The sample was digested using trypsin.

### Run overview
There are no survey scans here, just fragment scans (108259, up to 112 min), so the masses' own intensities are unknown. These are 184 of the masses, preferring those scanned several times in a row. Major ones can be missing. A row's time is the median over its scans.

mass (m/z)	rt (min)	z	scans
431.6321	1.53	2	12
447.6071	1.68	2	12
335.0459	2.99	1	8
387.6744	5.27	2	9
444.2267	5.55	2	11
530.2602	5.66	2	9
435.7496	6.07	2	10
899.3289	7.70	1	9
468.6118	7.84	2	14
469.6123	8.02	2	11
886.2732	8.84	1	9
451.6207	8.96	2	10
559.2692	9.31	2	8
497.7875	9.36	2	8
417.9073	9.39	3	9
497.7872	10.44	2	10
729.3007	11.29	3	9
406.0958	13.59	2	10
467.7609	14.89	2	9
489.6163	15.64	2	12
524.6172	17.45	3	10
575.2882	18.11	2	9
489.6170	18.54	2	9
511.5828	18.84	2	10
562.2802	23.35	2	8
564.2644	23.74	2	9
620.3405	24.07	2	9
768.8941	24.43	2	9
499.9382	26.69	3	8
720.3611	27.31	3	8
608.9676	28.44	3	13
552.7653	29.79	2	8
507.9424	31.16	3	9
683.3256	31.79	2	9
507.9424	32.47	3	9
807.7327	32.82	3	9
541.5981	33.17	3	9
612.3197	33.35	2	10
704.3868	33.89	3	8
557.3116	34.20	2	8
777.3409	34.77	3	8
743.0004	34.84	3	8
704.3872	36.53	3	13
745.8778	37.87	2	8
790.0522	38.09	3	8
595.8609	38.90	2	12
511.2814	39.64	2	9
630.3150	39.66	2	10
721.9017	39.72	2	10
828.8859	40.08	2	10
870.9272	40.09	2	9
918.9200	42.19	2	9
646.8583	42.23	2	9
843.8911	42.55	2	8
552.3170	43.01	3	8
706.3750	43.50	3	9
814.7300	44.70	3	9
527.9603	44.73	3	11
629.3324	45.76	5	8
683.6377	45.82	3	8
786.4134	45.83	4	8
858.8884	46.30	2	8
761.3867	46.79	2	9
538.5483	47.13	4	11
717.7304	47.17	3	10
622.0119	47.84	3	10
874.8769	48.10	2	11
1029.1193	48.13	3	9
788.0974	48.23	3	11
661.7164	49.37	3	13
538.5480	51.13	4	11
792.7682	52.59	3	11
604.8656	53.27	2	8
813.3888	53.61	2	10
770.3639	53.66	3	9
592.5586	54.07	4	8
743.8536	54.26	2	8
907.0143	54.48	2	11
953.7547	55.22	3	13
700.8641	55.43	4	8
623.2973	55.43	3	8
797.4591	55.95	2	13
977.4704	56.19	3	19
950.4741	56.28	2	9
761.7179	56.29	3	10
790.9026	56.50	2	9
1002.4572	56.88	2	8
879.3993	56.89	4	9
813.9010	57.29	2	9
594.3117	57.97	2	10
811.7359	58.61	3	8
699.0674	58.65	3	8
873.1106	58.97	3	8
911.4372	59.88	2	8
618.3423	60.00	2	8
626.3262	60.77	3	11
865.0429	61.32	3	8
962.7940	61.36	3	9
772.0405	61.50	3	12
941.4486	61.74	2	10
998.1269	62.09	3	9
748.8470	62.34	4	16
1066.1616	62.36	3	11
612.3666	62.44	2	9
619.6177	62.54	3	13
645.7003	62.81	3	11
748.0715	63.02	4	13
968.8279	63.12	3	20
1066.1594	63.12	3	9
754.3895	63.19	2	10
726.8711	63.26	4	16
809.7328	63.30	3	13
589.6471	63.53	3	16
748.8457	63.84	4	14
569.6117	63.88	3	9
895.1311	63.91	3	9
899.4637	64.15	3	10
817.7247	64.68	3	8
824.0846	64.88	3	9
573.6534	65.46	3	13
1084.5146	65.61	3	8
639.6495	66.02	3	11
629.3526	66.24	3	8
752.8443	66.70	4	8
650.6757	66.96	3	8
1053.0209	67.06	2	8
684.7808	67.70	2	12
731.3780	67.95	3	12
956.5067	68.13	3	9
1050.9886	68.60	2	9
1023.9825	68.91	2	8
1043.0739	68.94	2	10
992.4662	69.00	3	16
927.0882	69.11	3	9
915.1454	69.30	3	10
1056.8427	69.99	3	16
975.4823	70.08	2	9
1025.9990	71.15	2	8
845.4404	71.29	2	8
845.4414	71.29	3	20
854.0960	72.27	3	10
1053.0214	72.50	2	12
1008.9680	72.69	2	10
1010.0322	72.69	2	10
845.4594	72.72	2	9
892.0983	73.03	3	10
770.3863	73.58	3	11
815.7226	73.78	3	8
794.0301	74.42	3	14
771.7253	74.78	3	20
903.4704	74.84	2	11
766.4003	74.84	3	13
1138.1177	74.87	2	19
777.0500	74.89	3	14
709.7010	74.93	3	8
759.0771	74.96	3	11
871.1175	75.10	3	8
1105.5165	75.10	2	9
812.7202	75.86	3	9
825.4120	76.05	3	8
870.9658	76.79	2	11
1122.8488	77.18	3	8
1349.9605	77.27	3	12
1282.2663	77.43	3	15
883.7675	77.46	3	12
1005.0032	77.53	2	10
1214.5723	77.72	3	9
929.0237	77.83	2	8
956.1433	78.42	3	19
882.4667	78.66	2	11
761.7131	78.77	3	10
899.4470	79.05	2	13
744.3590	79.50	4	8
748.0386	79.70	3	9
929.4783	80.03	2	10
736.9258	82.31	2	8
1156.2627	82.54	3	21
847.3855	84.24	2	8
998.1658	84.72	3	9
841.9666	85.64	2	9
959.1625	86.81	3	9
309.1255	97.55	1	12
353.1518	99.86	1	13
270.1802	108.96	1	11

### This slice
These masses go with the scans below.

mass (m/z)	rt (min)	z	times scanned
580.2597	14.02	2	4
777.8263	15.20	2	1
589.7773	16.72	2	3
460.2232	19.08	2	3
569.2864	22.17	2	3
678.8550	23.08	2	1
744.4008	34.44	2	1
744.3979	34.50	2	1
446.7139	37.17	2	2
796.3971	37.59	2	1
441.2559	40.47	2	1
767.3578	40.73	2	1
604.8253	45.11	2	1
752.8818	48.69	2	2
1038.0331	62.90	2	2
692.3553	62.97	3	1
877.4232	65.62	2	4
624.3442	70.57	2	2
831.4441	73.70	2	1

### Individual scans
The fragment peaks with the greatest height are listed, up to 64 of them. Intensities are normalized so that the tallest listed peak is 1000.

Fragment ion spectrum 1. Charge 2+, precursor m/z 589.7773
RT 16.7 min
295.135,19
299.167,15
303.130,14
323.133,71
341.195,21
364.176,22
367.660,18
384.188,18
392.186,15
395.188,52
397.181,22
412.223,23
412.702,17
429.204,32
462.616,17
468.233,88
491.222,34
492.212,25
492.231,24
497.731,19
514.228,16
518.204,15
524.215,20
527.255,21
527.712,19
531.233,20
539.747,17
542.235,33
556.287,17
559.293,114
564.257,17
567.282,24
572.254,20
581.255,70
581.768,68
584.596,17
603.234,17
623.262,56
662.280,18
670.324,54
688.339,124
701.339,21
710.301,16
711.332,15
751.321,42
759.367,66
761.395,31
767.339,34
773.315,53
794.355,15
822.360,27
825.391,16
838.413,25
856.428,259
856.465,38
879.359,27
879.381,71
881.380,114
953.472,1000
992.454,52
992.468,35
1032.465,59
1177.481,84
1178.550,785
Matched peaks: y9+ 953.472, prec+ 1178.550, y8+ 856.428, y6+ 688.339, y5+ 559.293, y9-H2O++ 468.233, b3+ 323.133, prec-NH3++ 581.255, y7+ 759.367, b10+ 1032.465, y6-H2O+ 670.324, int. PPAE 395.188, b5+ 491.222, b7+ 767.339, y8-H2O+ 838.413, y4+ 412.223, y3+ 341.195, a3+ 295.135, b6-NH3+ 603.234
Leading candidate: [Gln->pyro-Glu]-QNPPAEFAGHK
Certainty: firm

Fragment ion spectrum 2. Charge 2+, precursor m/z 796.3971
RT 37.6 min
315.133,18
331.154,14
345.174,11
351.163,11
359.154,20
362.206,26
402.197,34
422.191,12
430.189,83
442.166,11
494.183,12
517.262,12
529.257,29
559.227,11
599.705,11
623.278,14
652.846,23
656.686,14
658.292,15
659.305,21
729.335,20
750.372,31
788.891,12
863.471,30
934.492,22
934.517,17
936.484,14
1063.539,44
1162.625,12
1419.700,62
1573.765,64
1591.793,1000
Matched peaks: prec+ 1591.793, b5+ 430.189, y13+ 1419.700, y9+ 1063.539, a5+ 402.197, y6+ 750.372, y7+ 863.471, b6+ 529.257, y3+ 362.206, y12++ 652.846, y8+ 934.492, b13++ 659.305, b4+ 359.154, b8+ 729.335, b7+ 658.292, y3-NH3+ 345.174
Leading candidate: ATDAAVEAIKEMSQK
Certainty: firm

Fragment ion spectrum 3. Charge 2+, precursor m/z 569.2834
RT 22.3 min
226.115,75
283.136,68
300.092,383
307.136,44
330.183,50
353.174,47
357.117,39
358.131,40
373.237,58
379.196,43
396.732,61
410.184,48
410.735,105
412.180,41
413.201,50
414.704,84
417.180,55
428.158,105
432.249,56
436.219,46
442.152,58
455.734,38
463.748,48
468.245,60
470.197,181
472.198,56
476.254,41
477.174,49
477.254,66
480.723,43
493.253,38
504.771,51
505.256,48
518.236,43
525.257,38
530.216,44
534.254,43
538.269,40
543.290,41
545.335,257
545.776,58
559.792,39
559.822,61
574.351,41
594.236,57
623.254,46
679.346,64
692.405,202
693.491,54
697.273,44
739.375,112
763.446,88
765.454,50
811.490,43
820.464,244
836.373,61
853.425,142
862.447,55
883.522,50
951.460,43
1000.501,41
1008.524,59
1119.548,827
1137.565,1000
Matched peaks: prec+ 1137.565, y4+ 545.335, y7+ 820.464, y5+ 692.405, y7++ 410.735, b5-H2O+ 428.158, y6+ 763.446, y9+ 1008.524, y3+ 432.249, y9++ 504.771, y8++ 476.254, b4-H2O+ 357.117
Leading candidate: EGMGAFLEKR
Certainty: firm

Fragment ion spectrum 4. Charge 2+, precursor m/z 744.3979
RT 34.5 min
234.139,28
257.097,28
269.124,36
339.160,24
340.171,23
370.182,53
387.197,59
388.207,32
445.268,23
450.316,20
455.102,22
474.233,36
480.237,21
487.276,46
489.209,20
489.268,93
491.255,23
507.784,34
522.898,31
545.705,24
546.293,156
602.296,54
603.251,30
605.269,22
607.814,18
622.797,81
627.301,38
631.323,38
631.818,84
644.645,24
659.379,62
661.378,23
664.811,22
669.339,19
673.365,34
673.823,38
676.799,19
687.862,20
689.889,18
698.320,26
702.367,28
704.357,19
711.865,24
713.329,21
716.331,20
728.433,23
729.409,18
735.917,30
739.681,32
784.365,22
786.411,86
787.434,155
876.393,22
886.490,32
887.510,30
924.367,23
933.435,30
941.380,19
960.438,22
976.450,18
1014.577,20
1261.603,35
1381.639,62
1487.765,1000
Matched peaks: y5+ 546.293, y7+ 787.434, y4+ 489.268, y11-NH3++ 622.797, y6+ 659.379, b3+ 387.197, b5+ 602.296, y11++ 631.323, b4+ 474.233, y11+ 1261.603, y9++ 507.784, y8+ 886.490, y12++ 687.862, y9+ 1014.577
Leading candidate: LLC[Carbamidomethyl]SQVQIGSQVR
Certainty: firm

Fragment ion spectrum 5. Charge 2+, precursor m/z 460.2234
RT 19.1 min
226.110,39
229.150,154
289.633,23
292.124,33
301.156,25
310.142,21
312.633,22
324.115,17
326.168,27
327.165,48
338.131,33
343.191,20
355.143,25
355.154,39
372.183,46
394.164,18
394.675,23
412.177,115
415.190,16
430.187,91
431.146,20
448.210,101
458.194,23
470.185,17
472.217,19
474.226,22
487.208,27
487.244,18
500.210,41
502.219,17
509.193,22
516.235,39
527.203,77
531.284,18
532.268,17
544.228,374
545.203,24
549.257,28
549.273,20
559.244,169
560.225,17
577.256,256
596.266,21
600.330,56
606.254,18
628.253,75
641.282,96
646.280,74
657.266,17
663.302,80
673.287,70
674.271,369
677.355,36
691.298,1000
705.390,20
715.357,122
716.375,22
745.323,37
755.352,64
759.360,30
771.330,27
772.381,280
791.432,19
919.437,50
Matched peaks: b6+ 691.298, b6-NH3+ 674.271, y7+ 772.381, b5+ 577.256, b5-H2O+ 559.244, y2+ 229.150, y6+ 715.357, b4+ 448.210, int. GDKE 430.187, a6+ 663.302, b6-H2O+ 673.287, y7-NH3+ 755.352, y5+ 600.330, int. KEN 372.183, a3+ 292.124, y3-NH3+ 326.168, b7-NH3+ 771.330, int. DKEN 487.208, b7++ 394.675, y3+ 343.191, b5-NH3+ 560.225
Leading candidate: FGDKENPL
Certainty: firm

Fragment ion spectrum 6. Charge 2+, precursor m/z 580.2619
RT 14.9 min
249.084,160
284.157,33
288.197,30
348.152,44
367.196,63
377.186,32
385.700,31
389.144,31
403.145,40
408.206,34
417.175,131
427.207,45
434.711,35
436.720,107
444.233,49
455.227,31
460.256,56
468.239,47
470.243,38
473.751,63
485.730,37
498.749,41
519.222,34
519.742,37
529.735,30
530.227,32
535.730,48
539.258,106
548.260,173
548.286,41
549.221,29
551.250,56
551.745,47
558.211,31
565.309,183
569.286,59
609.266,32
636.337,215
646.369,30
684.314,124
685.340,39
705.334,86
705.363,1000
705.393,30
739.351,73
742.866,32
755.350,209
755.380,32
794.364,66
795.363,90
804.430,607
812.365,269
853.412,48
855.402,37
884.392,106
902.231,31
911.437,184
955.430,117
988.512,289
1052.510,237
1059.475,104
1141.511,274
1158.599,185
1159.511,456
Matched peaks: prec+ 1159.511, y7+ 755.350, y6+ 684.314, y9+ 955.430, y8+ 884.392, y3+ 367.196, y5+ 569.286, y4+ 468.239, y10++ 551.745
Leading candidate: GFAEADTTYGK
Certainty: good

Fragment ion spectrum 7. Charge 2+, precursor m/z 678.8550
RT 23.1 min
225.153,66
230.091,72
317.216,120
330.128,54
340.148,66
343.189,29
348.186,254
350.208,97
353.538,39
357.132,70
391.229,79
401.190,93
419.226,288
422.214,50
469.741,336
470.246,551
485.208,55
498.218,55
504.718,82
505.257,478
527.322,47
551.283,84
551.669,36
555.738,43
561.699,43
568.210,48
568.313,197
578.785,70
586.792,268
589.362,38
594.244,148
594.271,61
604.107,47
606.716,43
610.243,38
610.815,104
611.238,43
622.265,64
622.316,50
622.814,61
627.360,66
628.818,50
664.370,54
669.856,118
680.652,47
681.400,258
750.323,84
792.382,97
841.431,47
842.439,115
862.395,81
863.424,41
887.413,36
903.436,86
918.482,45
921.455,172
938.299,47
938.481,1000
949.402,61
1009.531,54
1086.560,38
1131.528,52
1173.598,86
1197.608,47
Matched peaks: y8+ 938.481, y9++ 505.257, y8++ 469.741, b4+ 419.226, y10++ 586.792, y6+ 681.400, b3+ 348.186, y5+ 568.313, y8-NH3+ 921.455, y3+ 317.216, prec-H2O++ 669.856, b8+ 903.436, y5-NH3+ 551.283, a4+ 391.229, y11++ isotope 622.814, y6-NH3+ 664.370, y9+ 1009.531, int. INHG 422.214, y11++ 622.316, y7+ 841.431
Leading candidate: IAYAPC[Carbamidomethyl]INHGIK
Certainty: good

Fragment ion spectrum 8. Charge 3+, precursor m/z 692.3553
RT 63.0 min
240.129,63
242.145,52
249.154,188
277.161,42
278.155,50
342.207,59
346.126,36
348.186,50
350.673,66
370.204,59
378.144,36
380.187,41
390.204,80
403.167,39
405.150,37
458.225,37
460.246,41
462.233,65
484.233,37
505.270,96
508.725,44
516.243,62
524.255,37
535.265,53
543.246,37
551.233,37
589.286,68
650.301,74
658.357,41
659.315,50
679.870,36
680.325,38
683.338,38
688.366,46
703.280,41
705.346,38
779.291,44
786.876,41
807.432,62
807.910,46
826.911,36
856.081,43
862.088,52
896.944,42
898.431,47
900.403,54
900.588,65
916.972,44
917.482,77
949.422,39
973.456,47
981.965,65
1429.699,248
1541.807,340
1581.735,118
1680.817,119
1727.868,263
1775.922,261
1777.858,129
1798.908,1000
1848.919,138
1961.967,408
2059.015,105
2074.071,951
Matched peaks: y16+ 1798.908, y17+ 1961.967, y15+ 1727.868, y12+ 1429.699, y11-NH3++ 650.301, b4+ 462.233, b5-NH3+ 516.243, int. ANAI 370.204, b3+ 348.186
Leading candidate: LYANAILTNGKDYTFWGK
Certainty: fair

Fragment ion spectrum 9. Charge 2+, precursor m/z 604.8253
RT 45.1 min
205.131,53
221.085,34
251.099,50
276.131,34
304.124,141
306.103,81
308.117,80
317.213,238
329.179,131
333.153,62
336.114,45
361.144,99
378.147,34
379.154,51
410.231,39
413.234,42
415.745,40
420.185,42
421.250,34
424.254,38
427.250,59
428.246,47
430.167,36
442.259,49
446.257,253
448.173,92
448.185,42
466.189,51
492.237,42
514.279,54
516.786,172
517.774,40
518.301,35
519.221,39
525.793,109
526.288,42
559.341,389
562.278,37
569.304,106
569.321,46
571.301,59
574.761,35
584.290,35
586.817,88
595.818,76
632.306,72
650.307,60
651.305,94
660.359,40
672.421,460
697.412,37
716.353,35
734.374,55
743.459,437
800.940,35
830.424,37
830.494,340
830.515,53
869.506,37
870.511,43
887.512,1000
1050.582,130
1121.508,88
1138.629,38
Matched peaks: y9+ 887.512, y6+ 672.421, y7+ 743.459, y5+ 559.341, y8+ 830.494, y4+ 446.257, y3+ 317.213, y10-H2O++ 516.786, b3-H2O+ 304.124, int. GSAL 329.179, y10+ 1050.582, y10++ 525.793, y11++ 569.304, b4-H2O+ 361.144, prec-H2O++ 595.818, b7-H2O+ 632.306, b7+ 650.307, int. ALIE 427.250, b4+ 379.154, b5+ 466.189, int. SY 251.099, y4-H2O+ 428.246, int. IELG 413.234, b5-H2O+ 448.185, y8++ 415.745, b6-H2O+ 519.221, y9-H2O+ 869.506
Leading candidate: ASYGSALIELGK
Certainty: firm

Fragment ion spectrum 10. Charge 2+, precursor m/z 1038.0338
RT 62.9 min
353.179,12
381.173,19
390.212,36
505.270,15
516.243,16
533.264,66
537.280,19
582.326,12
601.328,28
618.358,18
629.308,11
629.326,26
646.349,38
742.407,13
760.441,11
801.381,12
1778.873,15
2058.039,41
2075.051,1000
Matched peaks: b5+ 533.264, b6+ 646.349, y3+ 390.212, b6-NH3+ 629.326, y4+ 537.280, a6+ 618.358, b5-NH3+ 516.243, a5+ 505.270, b7-NH3+ 742.407, y6+ 801.381
Leading candidate: LYANAILTNGKDYTFWGK
Certainty: good

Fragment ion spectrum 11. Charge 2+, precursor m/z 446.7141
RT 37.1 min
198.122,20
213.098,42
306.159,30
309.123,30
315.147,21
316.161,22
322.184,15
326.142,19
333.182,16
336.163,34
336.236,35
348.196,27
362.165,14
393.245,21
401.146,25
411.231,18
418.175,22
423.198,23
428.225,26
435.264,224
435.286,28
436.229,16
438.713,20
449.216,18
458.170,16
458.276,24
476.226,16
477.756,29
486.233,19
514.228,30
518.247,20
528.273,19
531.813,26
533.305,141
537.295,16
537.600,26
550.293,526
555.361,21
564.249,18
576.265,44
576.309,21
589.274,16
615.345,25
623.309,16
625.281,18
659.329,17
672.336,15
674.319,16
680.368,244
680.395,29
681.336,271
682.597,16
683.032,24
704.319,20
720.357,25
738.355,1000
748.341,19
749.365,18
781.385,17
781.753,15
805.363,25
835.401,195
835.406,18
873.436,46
Matched peaks: y6+ 738.355, y4+ 550.293, y5+ 681.336, y3+ 435.264, int. PGMDL 514.228, int. PGMD 401.146, y7+ 835.406, b5+ 458.170, y2+ 322.184
Leading candidate: GPGMDLFR
Certainty: firm

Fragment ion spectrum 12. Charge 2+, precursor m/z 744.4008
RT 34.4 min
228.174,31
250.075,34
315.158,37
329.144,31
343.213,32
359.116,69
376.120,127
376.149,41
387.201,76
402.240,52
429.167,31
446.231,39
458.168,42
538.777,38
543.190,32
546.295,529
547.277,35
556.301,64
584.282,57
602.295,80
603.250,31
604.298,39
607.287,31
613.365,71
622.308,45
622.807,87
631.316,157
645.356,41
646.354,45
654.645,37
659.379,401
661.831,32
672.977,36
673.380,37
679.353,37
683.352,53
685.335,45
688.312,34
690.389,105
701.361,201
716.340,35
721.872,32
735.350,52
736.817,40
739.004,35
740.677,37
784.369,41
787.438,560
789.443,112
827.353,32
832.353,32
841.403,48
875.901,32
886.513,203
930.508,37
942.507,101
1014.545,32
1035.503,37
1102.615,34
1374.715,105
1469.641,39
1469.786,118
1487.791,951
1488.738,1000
The same precursor as scan 4 and at about the same time. The peaks in common include scan 4's b3+, b5+, y5+, y6+, y7+ and y11++.
Matched peaks: prec+ 1487.791, y7+ 787.438, y5+ 546.295, y6+ 659.379, y8+ 886.513, b6+ 701.361, y11++ 631.316, y12+ 1374.715, b8+ 942.507, y11-NH3++ 622.807, b5+ 602.295, b3+ 387.201, b5-H2O+ 584.282, b6-H2O+ 683.352, y3+ 402.240, y11-H2O++ 622.308, y12-NH3++ 679.353
Leading candidate: LLC[Carbamidomethyl]SQVQIGSQVR
Certainty: firm

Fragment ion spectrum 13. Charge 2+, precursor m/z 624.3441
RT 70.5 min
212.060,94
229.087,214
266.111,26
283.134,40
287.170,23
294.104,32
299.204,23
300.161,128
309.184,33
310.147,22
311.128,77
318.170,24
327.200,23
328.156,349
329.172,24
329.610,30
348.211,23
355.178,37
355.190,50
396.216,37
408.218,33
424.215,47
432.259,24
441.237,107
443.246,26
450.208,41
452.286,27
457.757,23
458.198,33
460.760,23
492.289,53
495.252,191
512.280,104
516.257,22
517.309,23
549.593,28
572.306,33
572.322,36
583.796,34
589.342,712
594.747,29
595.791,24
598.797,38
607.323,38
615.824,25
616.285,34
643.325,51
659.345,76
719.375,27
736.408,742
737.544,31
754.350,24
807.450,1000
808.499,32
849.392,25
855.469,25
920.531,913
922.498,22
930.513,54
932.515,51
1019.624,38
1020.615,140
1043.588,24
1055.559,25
Matched peaks: y7+ 807.450, y8+ 920.531, y6+ 736.408, y5+ 589.342, b3+ 328.156, b2+ 229.087, b5-NH3+ 495.252, a3+ 300.161, b4+ 441.237, b5+ 512.280, b3-NH3+ 311.128, b6+ 659.345, y4+ 492.289, b4-NH3+ 424.215, y5-NH3+ 572.322, y6-NH3+ 719.375, prec-NH3++ 615.824, b10-H2O+ 1055.559, int. NVL 327.200, b3-H2O+ 310.147
Leading candidate: NNVLAFPGIFR
Certainty: firm

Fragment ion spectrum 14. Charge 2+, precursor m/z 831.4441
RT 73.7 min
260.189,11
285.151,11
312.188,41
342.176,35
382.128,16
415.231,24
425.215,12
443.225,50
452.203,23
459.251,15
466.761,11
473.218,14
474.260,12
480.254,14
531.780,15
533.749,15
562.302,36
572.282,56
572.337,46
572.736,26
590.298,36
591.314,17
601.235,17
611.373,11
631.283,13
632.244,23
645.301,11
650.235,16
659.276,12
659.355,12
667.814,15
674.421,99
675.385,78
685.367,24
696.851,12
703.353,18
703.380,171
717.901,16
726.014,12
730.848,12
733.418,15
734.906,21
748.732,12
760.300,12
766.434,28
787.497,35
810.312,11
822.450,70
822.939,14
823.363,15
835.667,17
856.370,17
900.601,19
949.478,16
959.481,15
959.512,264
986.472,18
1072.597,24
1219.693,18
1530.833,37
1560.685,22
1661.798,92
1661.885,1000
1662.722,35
Matched peaks: prec+ 1661.885, y9+ 959.512, b6+ 703.380, a6+ 675.385, prec-H2O++ 822.450, b5-H2O+ 572.282, b4+ 443.225, int. PLTFI 572.337, int. PLT 312.188, y14+ 1530.833, a5+ 562.302, b5+ 590.298, y10+ 1072.597, b6-H2O+ 685.367, y7+ 733.418, y4-NH3+ 459.251, prec-NH3++ 822.939, y9++ 480.254, b4-H2O+ 425.215
Leading candidate: MPLTFIPEGISVTTR
Certainty: good

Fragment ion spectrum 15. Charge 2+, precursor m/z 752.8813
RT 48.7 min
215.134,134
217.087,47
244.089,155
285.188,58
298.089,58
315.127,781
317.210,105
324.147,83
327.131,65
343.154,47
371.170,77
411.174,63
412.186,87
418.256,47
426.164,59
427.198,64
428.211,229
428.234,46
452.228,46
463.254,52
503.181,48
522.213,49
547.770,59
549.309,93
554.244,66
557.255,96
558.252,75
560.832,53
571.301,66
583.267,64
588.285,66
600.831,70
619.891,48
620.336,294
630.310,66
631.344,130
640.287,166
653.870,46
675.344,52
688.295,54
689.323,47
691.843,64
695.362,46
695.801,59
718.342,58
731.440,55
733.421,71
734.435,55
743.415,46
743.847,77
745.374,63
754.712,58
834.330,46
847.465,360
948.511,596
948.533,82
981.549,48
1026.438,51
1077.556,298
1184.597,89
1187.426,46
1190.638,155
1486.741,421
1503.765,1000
Matched peaks: b3+ 315.127, y9+ 948.511, y8+ 847.465, y10+ 1077.556, y6+ 620.336, b4+ 428.211, b6-H2O+ 640.287, b2+ 244.089, y11+ 1190.638, y12++ 631.344, y3+ 317.210, b5+ 557.255, y5+ 549.309, y7+ 733.421, y4+ 418.256
Leading candidate: NEALETNLAMTGLK
Certainty: firm

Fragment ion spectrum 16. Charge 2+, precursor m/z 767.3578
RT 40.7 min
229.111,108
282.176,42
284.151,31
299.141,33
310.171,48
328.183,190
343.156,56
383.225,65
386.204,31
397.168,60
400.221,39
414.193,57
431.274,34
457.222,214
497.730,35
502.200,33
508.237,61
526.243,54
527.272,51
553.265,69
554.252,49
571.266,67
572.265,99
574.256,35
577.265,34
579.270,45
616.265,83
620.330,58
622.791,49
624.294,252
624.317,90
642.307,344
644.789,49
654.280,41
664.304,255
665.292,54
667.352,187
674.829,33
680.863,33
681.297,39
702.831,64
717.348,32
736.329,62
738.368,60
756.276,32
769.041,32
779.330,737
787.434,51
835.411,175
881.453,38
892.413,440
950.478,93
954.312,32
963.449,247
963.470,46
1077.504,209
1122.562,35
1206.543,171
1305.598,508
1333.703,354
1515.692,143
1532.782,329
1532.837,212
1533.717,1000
Matched peaks: prec+ 1533.717, y6+ 779.330, y11+ 1305.598, y7+ 892.413, b6+ 642.307, y5+ 664.304, b6-H2O+ 624.294, y8+ 963.449, b4+ 457.222, y9+ 1077.504, b3+ 328.183, y10+ 1206.543, b5-H2O+ 553.265, b5+ 571.266, y12++ 702.831, b7-NH3+ 738.368, int. VENA 414.193, int. VEN 343.156, b5-NH3+ 554.252, y11-NH3++ 644.789, b3-H2O+ 310.171, y3-NH3+ 400.221, y4+ 577.265
Leading candidate: EVVENALDSC[Carbamidomethyl]LER
Certainty: firm

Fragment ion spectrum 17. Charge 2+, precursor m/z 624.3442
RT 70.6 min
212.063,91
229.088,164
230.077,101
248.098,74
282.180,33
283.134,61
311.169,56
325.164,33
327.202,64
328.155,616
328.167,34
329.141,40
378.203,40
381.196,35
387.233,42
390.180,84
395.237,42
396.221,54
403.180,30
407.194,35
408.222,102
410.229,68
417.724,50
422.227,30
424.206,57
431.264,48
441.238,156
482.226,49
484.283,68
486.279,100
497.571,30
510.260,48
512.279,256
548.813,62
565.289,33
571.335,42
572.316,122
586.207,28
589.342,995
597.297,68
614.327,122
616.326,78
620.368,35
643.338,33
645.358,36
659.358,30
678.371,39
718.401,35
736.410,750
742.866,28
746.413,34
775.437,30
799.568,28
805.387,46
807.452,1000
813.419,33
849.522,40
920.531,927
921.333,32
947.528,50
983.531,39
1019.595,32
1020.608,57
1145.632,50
The same precursor as scan 13 and at about the same time. Shared peaks include that scan's b2+, b3+, b4+, b5+, y5+, y6+, y7+ and y8+.
Matched peaks: y7+ 807.452, y5+ 589.342, y8+ 920.531, y6+ 736.410, b3+ 328.155, b5+ 512.279, b2+ 229.088, b4+ 441.238, y5-NH3+ 572.316, b2-NH3+ 212.063, a5+ 484.283, int. NVL 327.202, int. VLAF 431.264, b8+ 813.419, y9+ 1019.595
Leading candidate: NNVLAFPGIFR
Certainty: firm

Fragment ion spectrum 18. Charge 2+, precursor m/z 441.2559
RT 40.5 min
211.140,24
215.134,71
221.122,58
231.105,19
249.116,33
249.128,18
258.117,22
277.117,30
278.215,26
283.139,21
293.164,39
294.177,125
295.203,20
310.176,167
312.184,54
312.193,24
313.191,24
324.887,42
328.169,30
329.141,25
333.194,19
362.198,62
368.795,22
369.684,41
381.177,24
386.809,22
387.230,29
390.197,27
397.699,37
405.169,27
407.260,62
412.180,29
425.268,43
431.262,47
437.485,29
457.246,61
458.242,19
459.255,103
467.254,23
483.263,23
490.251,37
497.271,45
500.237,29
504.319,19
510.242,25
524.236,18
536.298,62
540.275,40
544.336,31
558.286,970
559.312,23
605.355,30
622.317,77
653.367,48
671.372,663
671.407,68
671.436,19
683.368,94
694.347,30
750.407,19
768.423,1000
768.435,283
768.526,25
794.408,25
Matched peaks: y4+ 558.286, y5+ 671.372, y6+ 768.435, y2+ 310.176, int. PITF 459.255, int. PITFY 622.317, b4-H2O+ 407.260, y3+ 457.246, y5-H2O+ 653.367, b4+ 425.268, y4-H2O+ 540.275, b2+ 211.140, y6-H2O+ 750.407
Leading candidate: LPITFYK
Certainty: firm

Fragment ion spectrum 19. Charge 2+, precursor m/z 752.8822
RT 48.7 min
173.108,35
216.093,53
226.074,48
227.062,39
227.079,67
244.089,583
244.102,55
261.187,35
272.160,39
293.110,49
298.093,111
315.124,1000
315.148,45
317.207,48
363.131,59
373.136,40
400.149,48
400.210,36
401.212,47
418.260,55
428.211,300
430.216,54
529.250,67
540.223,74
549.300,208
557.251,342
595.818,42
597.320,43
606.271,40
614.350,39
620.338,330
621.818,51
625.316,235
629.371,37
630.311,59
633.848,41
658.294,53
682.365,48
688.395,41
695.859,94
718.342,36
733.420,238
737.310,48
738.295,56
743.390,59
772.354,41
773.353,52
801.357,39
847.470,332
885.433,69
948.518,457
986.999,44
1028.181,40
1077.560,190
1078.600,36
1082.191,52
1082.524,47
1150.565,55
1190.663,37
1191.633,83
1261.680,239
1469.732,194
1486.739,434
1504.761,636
The same precursor as scan 15 and at about the same time. Shared peaks include that scan's y4+, y5+, y6+, y7+, y8+, y9+, y10+ and y11+.
Matched peaks: b3+ 315.124, prec+ 1504.761, b2+ 244.089, y9+ 948.518, b5+ 557.251, y8+ 847.470, y6+ 620.338, b4+ 428.211, y12+ 1261.680, y7+ 733.420, y5+ 549.300, y10+ 1077.560, y13++ 695.859, b5-NH3+ 540.223, b8+ 885.433, y4+ 418.260, a2+ 216.093, b6+ 658.294, y11++ 595.818, b7+ 772.354, b2-NH3+ 227.062, int. TGL 272.160, y11+ 1190.663
Leading candidate: NEALETNLAMTGLK
Certainty: firm

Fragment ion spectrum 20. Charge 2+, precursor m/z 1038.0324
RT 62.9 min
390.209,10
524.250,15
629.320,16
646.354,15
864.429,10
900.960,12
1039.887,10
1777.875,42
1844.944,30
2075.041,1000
Matched peaks: b6-NH3+ 629.320, b6+ 646.354, y3+ 390.209, y15++ 864.429
Leading candidate: LYANAILTNGKDYTFWGK
Certainty: tentative

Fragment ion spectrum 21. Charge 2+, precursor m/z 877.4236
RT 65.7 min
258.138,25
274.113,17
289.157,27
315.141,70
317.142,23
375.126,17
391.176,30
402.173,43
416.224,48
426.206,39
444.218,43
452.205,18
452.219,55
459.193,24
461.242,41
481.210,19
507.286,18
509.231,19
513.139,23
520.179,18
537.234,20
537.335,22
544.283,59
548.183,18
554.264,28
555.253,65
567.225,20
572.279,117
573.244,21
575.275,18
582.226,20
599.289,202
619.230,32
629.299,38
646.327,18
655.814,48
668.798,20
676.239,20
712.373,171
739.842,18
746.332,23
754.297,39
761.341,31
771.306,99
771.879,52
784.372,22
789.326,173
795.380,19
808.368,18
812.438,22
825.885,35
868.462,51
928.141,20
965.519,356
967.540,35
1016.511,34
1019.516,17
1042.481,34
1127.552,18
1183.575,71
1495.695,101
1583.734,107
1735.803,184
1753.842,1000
Matched peaks: prec+ 1753.842, y8+ 965.519, y4+ 599.289, b7+ 789.326, y5+ 712.373, b5+ 572.279, y13+ 1583.734, b7-H2O+ 771.306, b5-NH3+ 555.253, a5+ 544.283, y3+ 452.219, y7+ 868.462, a4+ 416.224, y11++ 655.814, b4+ 444.218, int. SWQ 402.173, b4-H2O+ 426.206, b6+ 629.299, b10+ 1042.481, b5-H2O+ 554.264, y2+ 289.157, b3+ 258.138, int. SWQG 459.193
Leading candidate: GLSWQGC[Carbamidomethyl]PGVLFYNR
Certainty: firm

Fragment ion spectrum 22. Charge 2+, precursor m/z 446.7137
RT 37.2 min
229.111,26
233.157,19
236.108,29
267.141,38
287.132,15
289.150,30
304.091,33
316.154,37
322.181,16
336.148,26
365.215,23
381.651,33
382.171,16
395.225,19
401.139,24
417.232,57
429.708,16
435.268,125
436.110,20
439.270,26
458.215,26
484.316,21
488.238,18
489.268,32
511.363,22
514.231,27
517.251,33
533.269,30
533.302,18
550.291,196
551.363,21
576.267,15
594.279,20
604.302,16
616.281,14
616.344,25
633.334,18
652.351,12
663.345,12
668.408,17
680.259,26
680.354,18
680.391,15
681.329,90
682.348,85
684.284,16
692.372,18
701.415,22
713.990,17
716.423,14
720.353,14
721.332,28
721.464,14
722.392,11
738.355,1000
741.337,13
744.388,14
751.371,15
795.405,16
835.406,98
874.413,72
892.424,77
Same precursor as scan 11 and at about the same time. Shared peaks include scan 11's y2+, y3+, y4+, y5+, y6+ and y7+.
Matched peaks: y6+ 738.355, y4+ 550.291, y3+ 435.268, y7+ 835.406, y5+ 681.329, prec+ 892.424, y4-NH3++ 267.141, int. GMD 304.091, y4-NH3+ 533.269, y6-NH3+ 721.332, y2+ 322.181, y6-H2O+ 720.353
Leading candidate: GPGMDLFR
Certainty: firm

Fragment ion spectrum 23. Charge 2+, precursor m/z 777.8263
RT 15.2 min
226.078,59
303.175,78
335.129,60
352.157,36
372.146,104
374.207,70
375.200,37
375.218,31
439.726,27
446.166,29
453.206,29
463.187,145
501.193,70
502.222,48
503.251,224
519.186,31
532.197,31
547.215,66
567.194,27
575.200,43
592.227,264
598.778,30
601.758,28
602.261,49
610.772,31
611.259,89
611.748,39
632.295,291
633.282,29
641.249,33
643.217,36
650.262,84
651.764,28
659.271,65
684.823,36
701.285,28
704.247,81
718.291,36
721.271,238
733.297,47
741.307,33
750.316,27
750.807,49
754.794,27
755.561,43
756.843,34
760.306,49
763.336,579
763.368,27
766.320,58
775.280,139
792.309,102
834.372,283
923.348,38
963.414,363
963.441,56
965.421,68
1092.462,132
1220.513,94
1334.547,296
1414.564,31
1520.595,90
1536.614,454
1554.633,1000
Matched peaks: prec+ 1554.633, y6+ 763.336, y8+ 963.414, y11+ 1334.547, y5+ 632.295, y7+ 834.372, b5+ 592.227, b6+ 721.271, y4+ 503.251, b4+ 463.187, b7-NH3+ 775.280, y9+ 1092.462, int. NQE 372.146, b7+ 792.309, y10+ 1220.513, b6-NH3+ 704.247, y2+ 303.175, y3+ 374.207, int. NQEE 501.193, y11-NH3++ 659.271, b3+ 335.129, b5-NH3+ 575.200, b8+ 923.348, b4-NH3+ 446.166, y10-H2O++ 601.758
Leading candidate: GYNQEEAMEEAQR
Certainty: firm

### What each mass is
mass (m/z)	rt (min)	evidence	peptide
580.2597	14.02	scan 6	GFAEADTTYGK
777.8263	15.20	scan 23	GYNQEEAMEEAQR
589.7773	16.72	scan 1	[Gln->pyro-Glu]-QNPPAEFAGHK
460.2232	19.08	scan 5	FGDKENPL
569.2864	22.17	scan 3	EGMGAFLEKR
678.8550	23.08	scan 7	IAYAPC[Carbamidomethyl]INHGIK
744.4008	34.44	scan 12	LLC[Carbamidomethyl]SQVQIGSQVR
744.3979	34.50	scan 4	LLC[Carbamidomethyl]SQVQIGSQVR
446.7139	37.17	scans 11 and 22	GPGMDLFR
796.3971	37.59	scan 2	ATDAAVEAIKEMSQK
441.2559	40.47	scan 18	LPITFYK
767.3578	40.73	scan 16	EVVENALDSC[Carbamidomethyl]LER
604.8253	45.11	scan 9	ASYGSALIELGK
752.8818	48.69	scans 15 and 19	NEALETNLAMTGLK
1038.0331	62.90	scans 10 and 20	LYANAILTNGKDYTFWGK
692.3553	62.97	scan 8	LYANAILTNGKDYTFWGK (uncertain)
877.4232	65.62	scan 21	GLSWQGC[Carbamidomethyl]PGVLFYNR
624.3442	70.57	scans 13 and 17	NNVLAFPGIFR
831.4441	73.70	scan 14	MPLTFIPEGISVTTR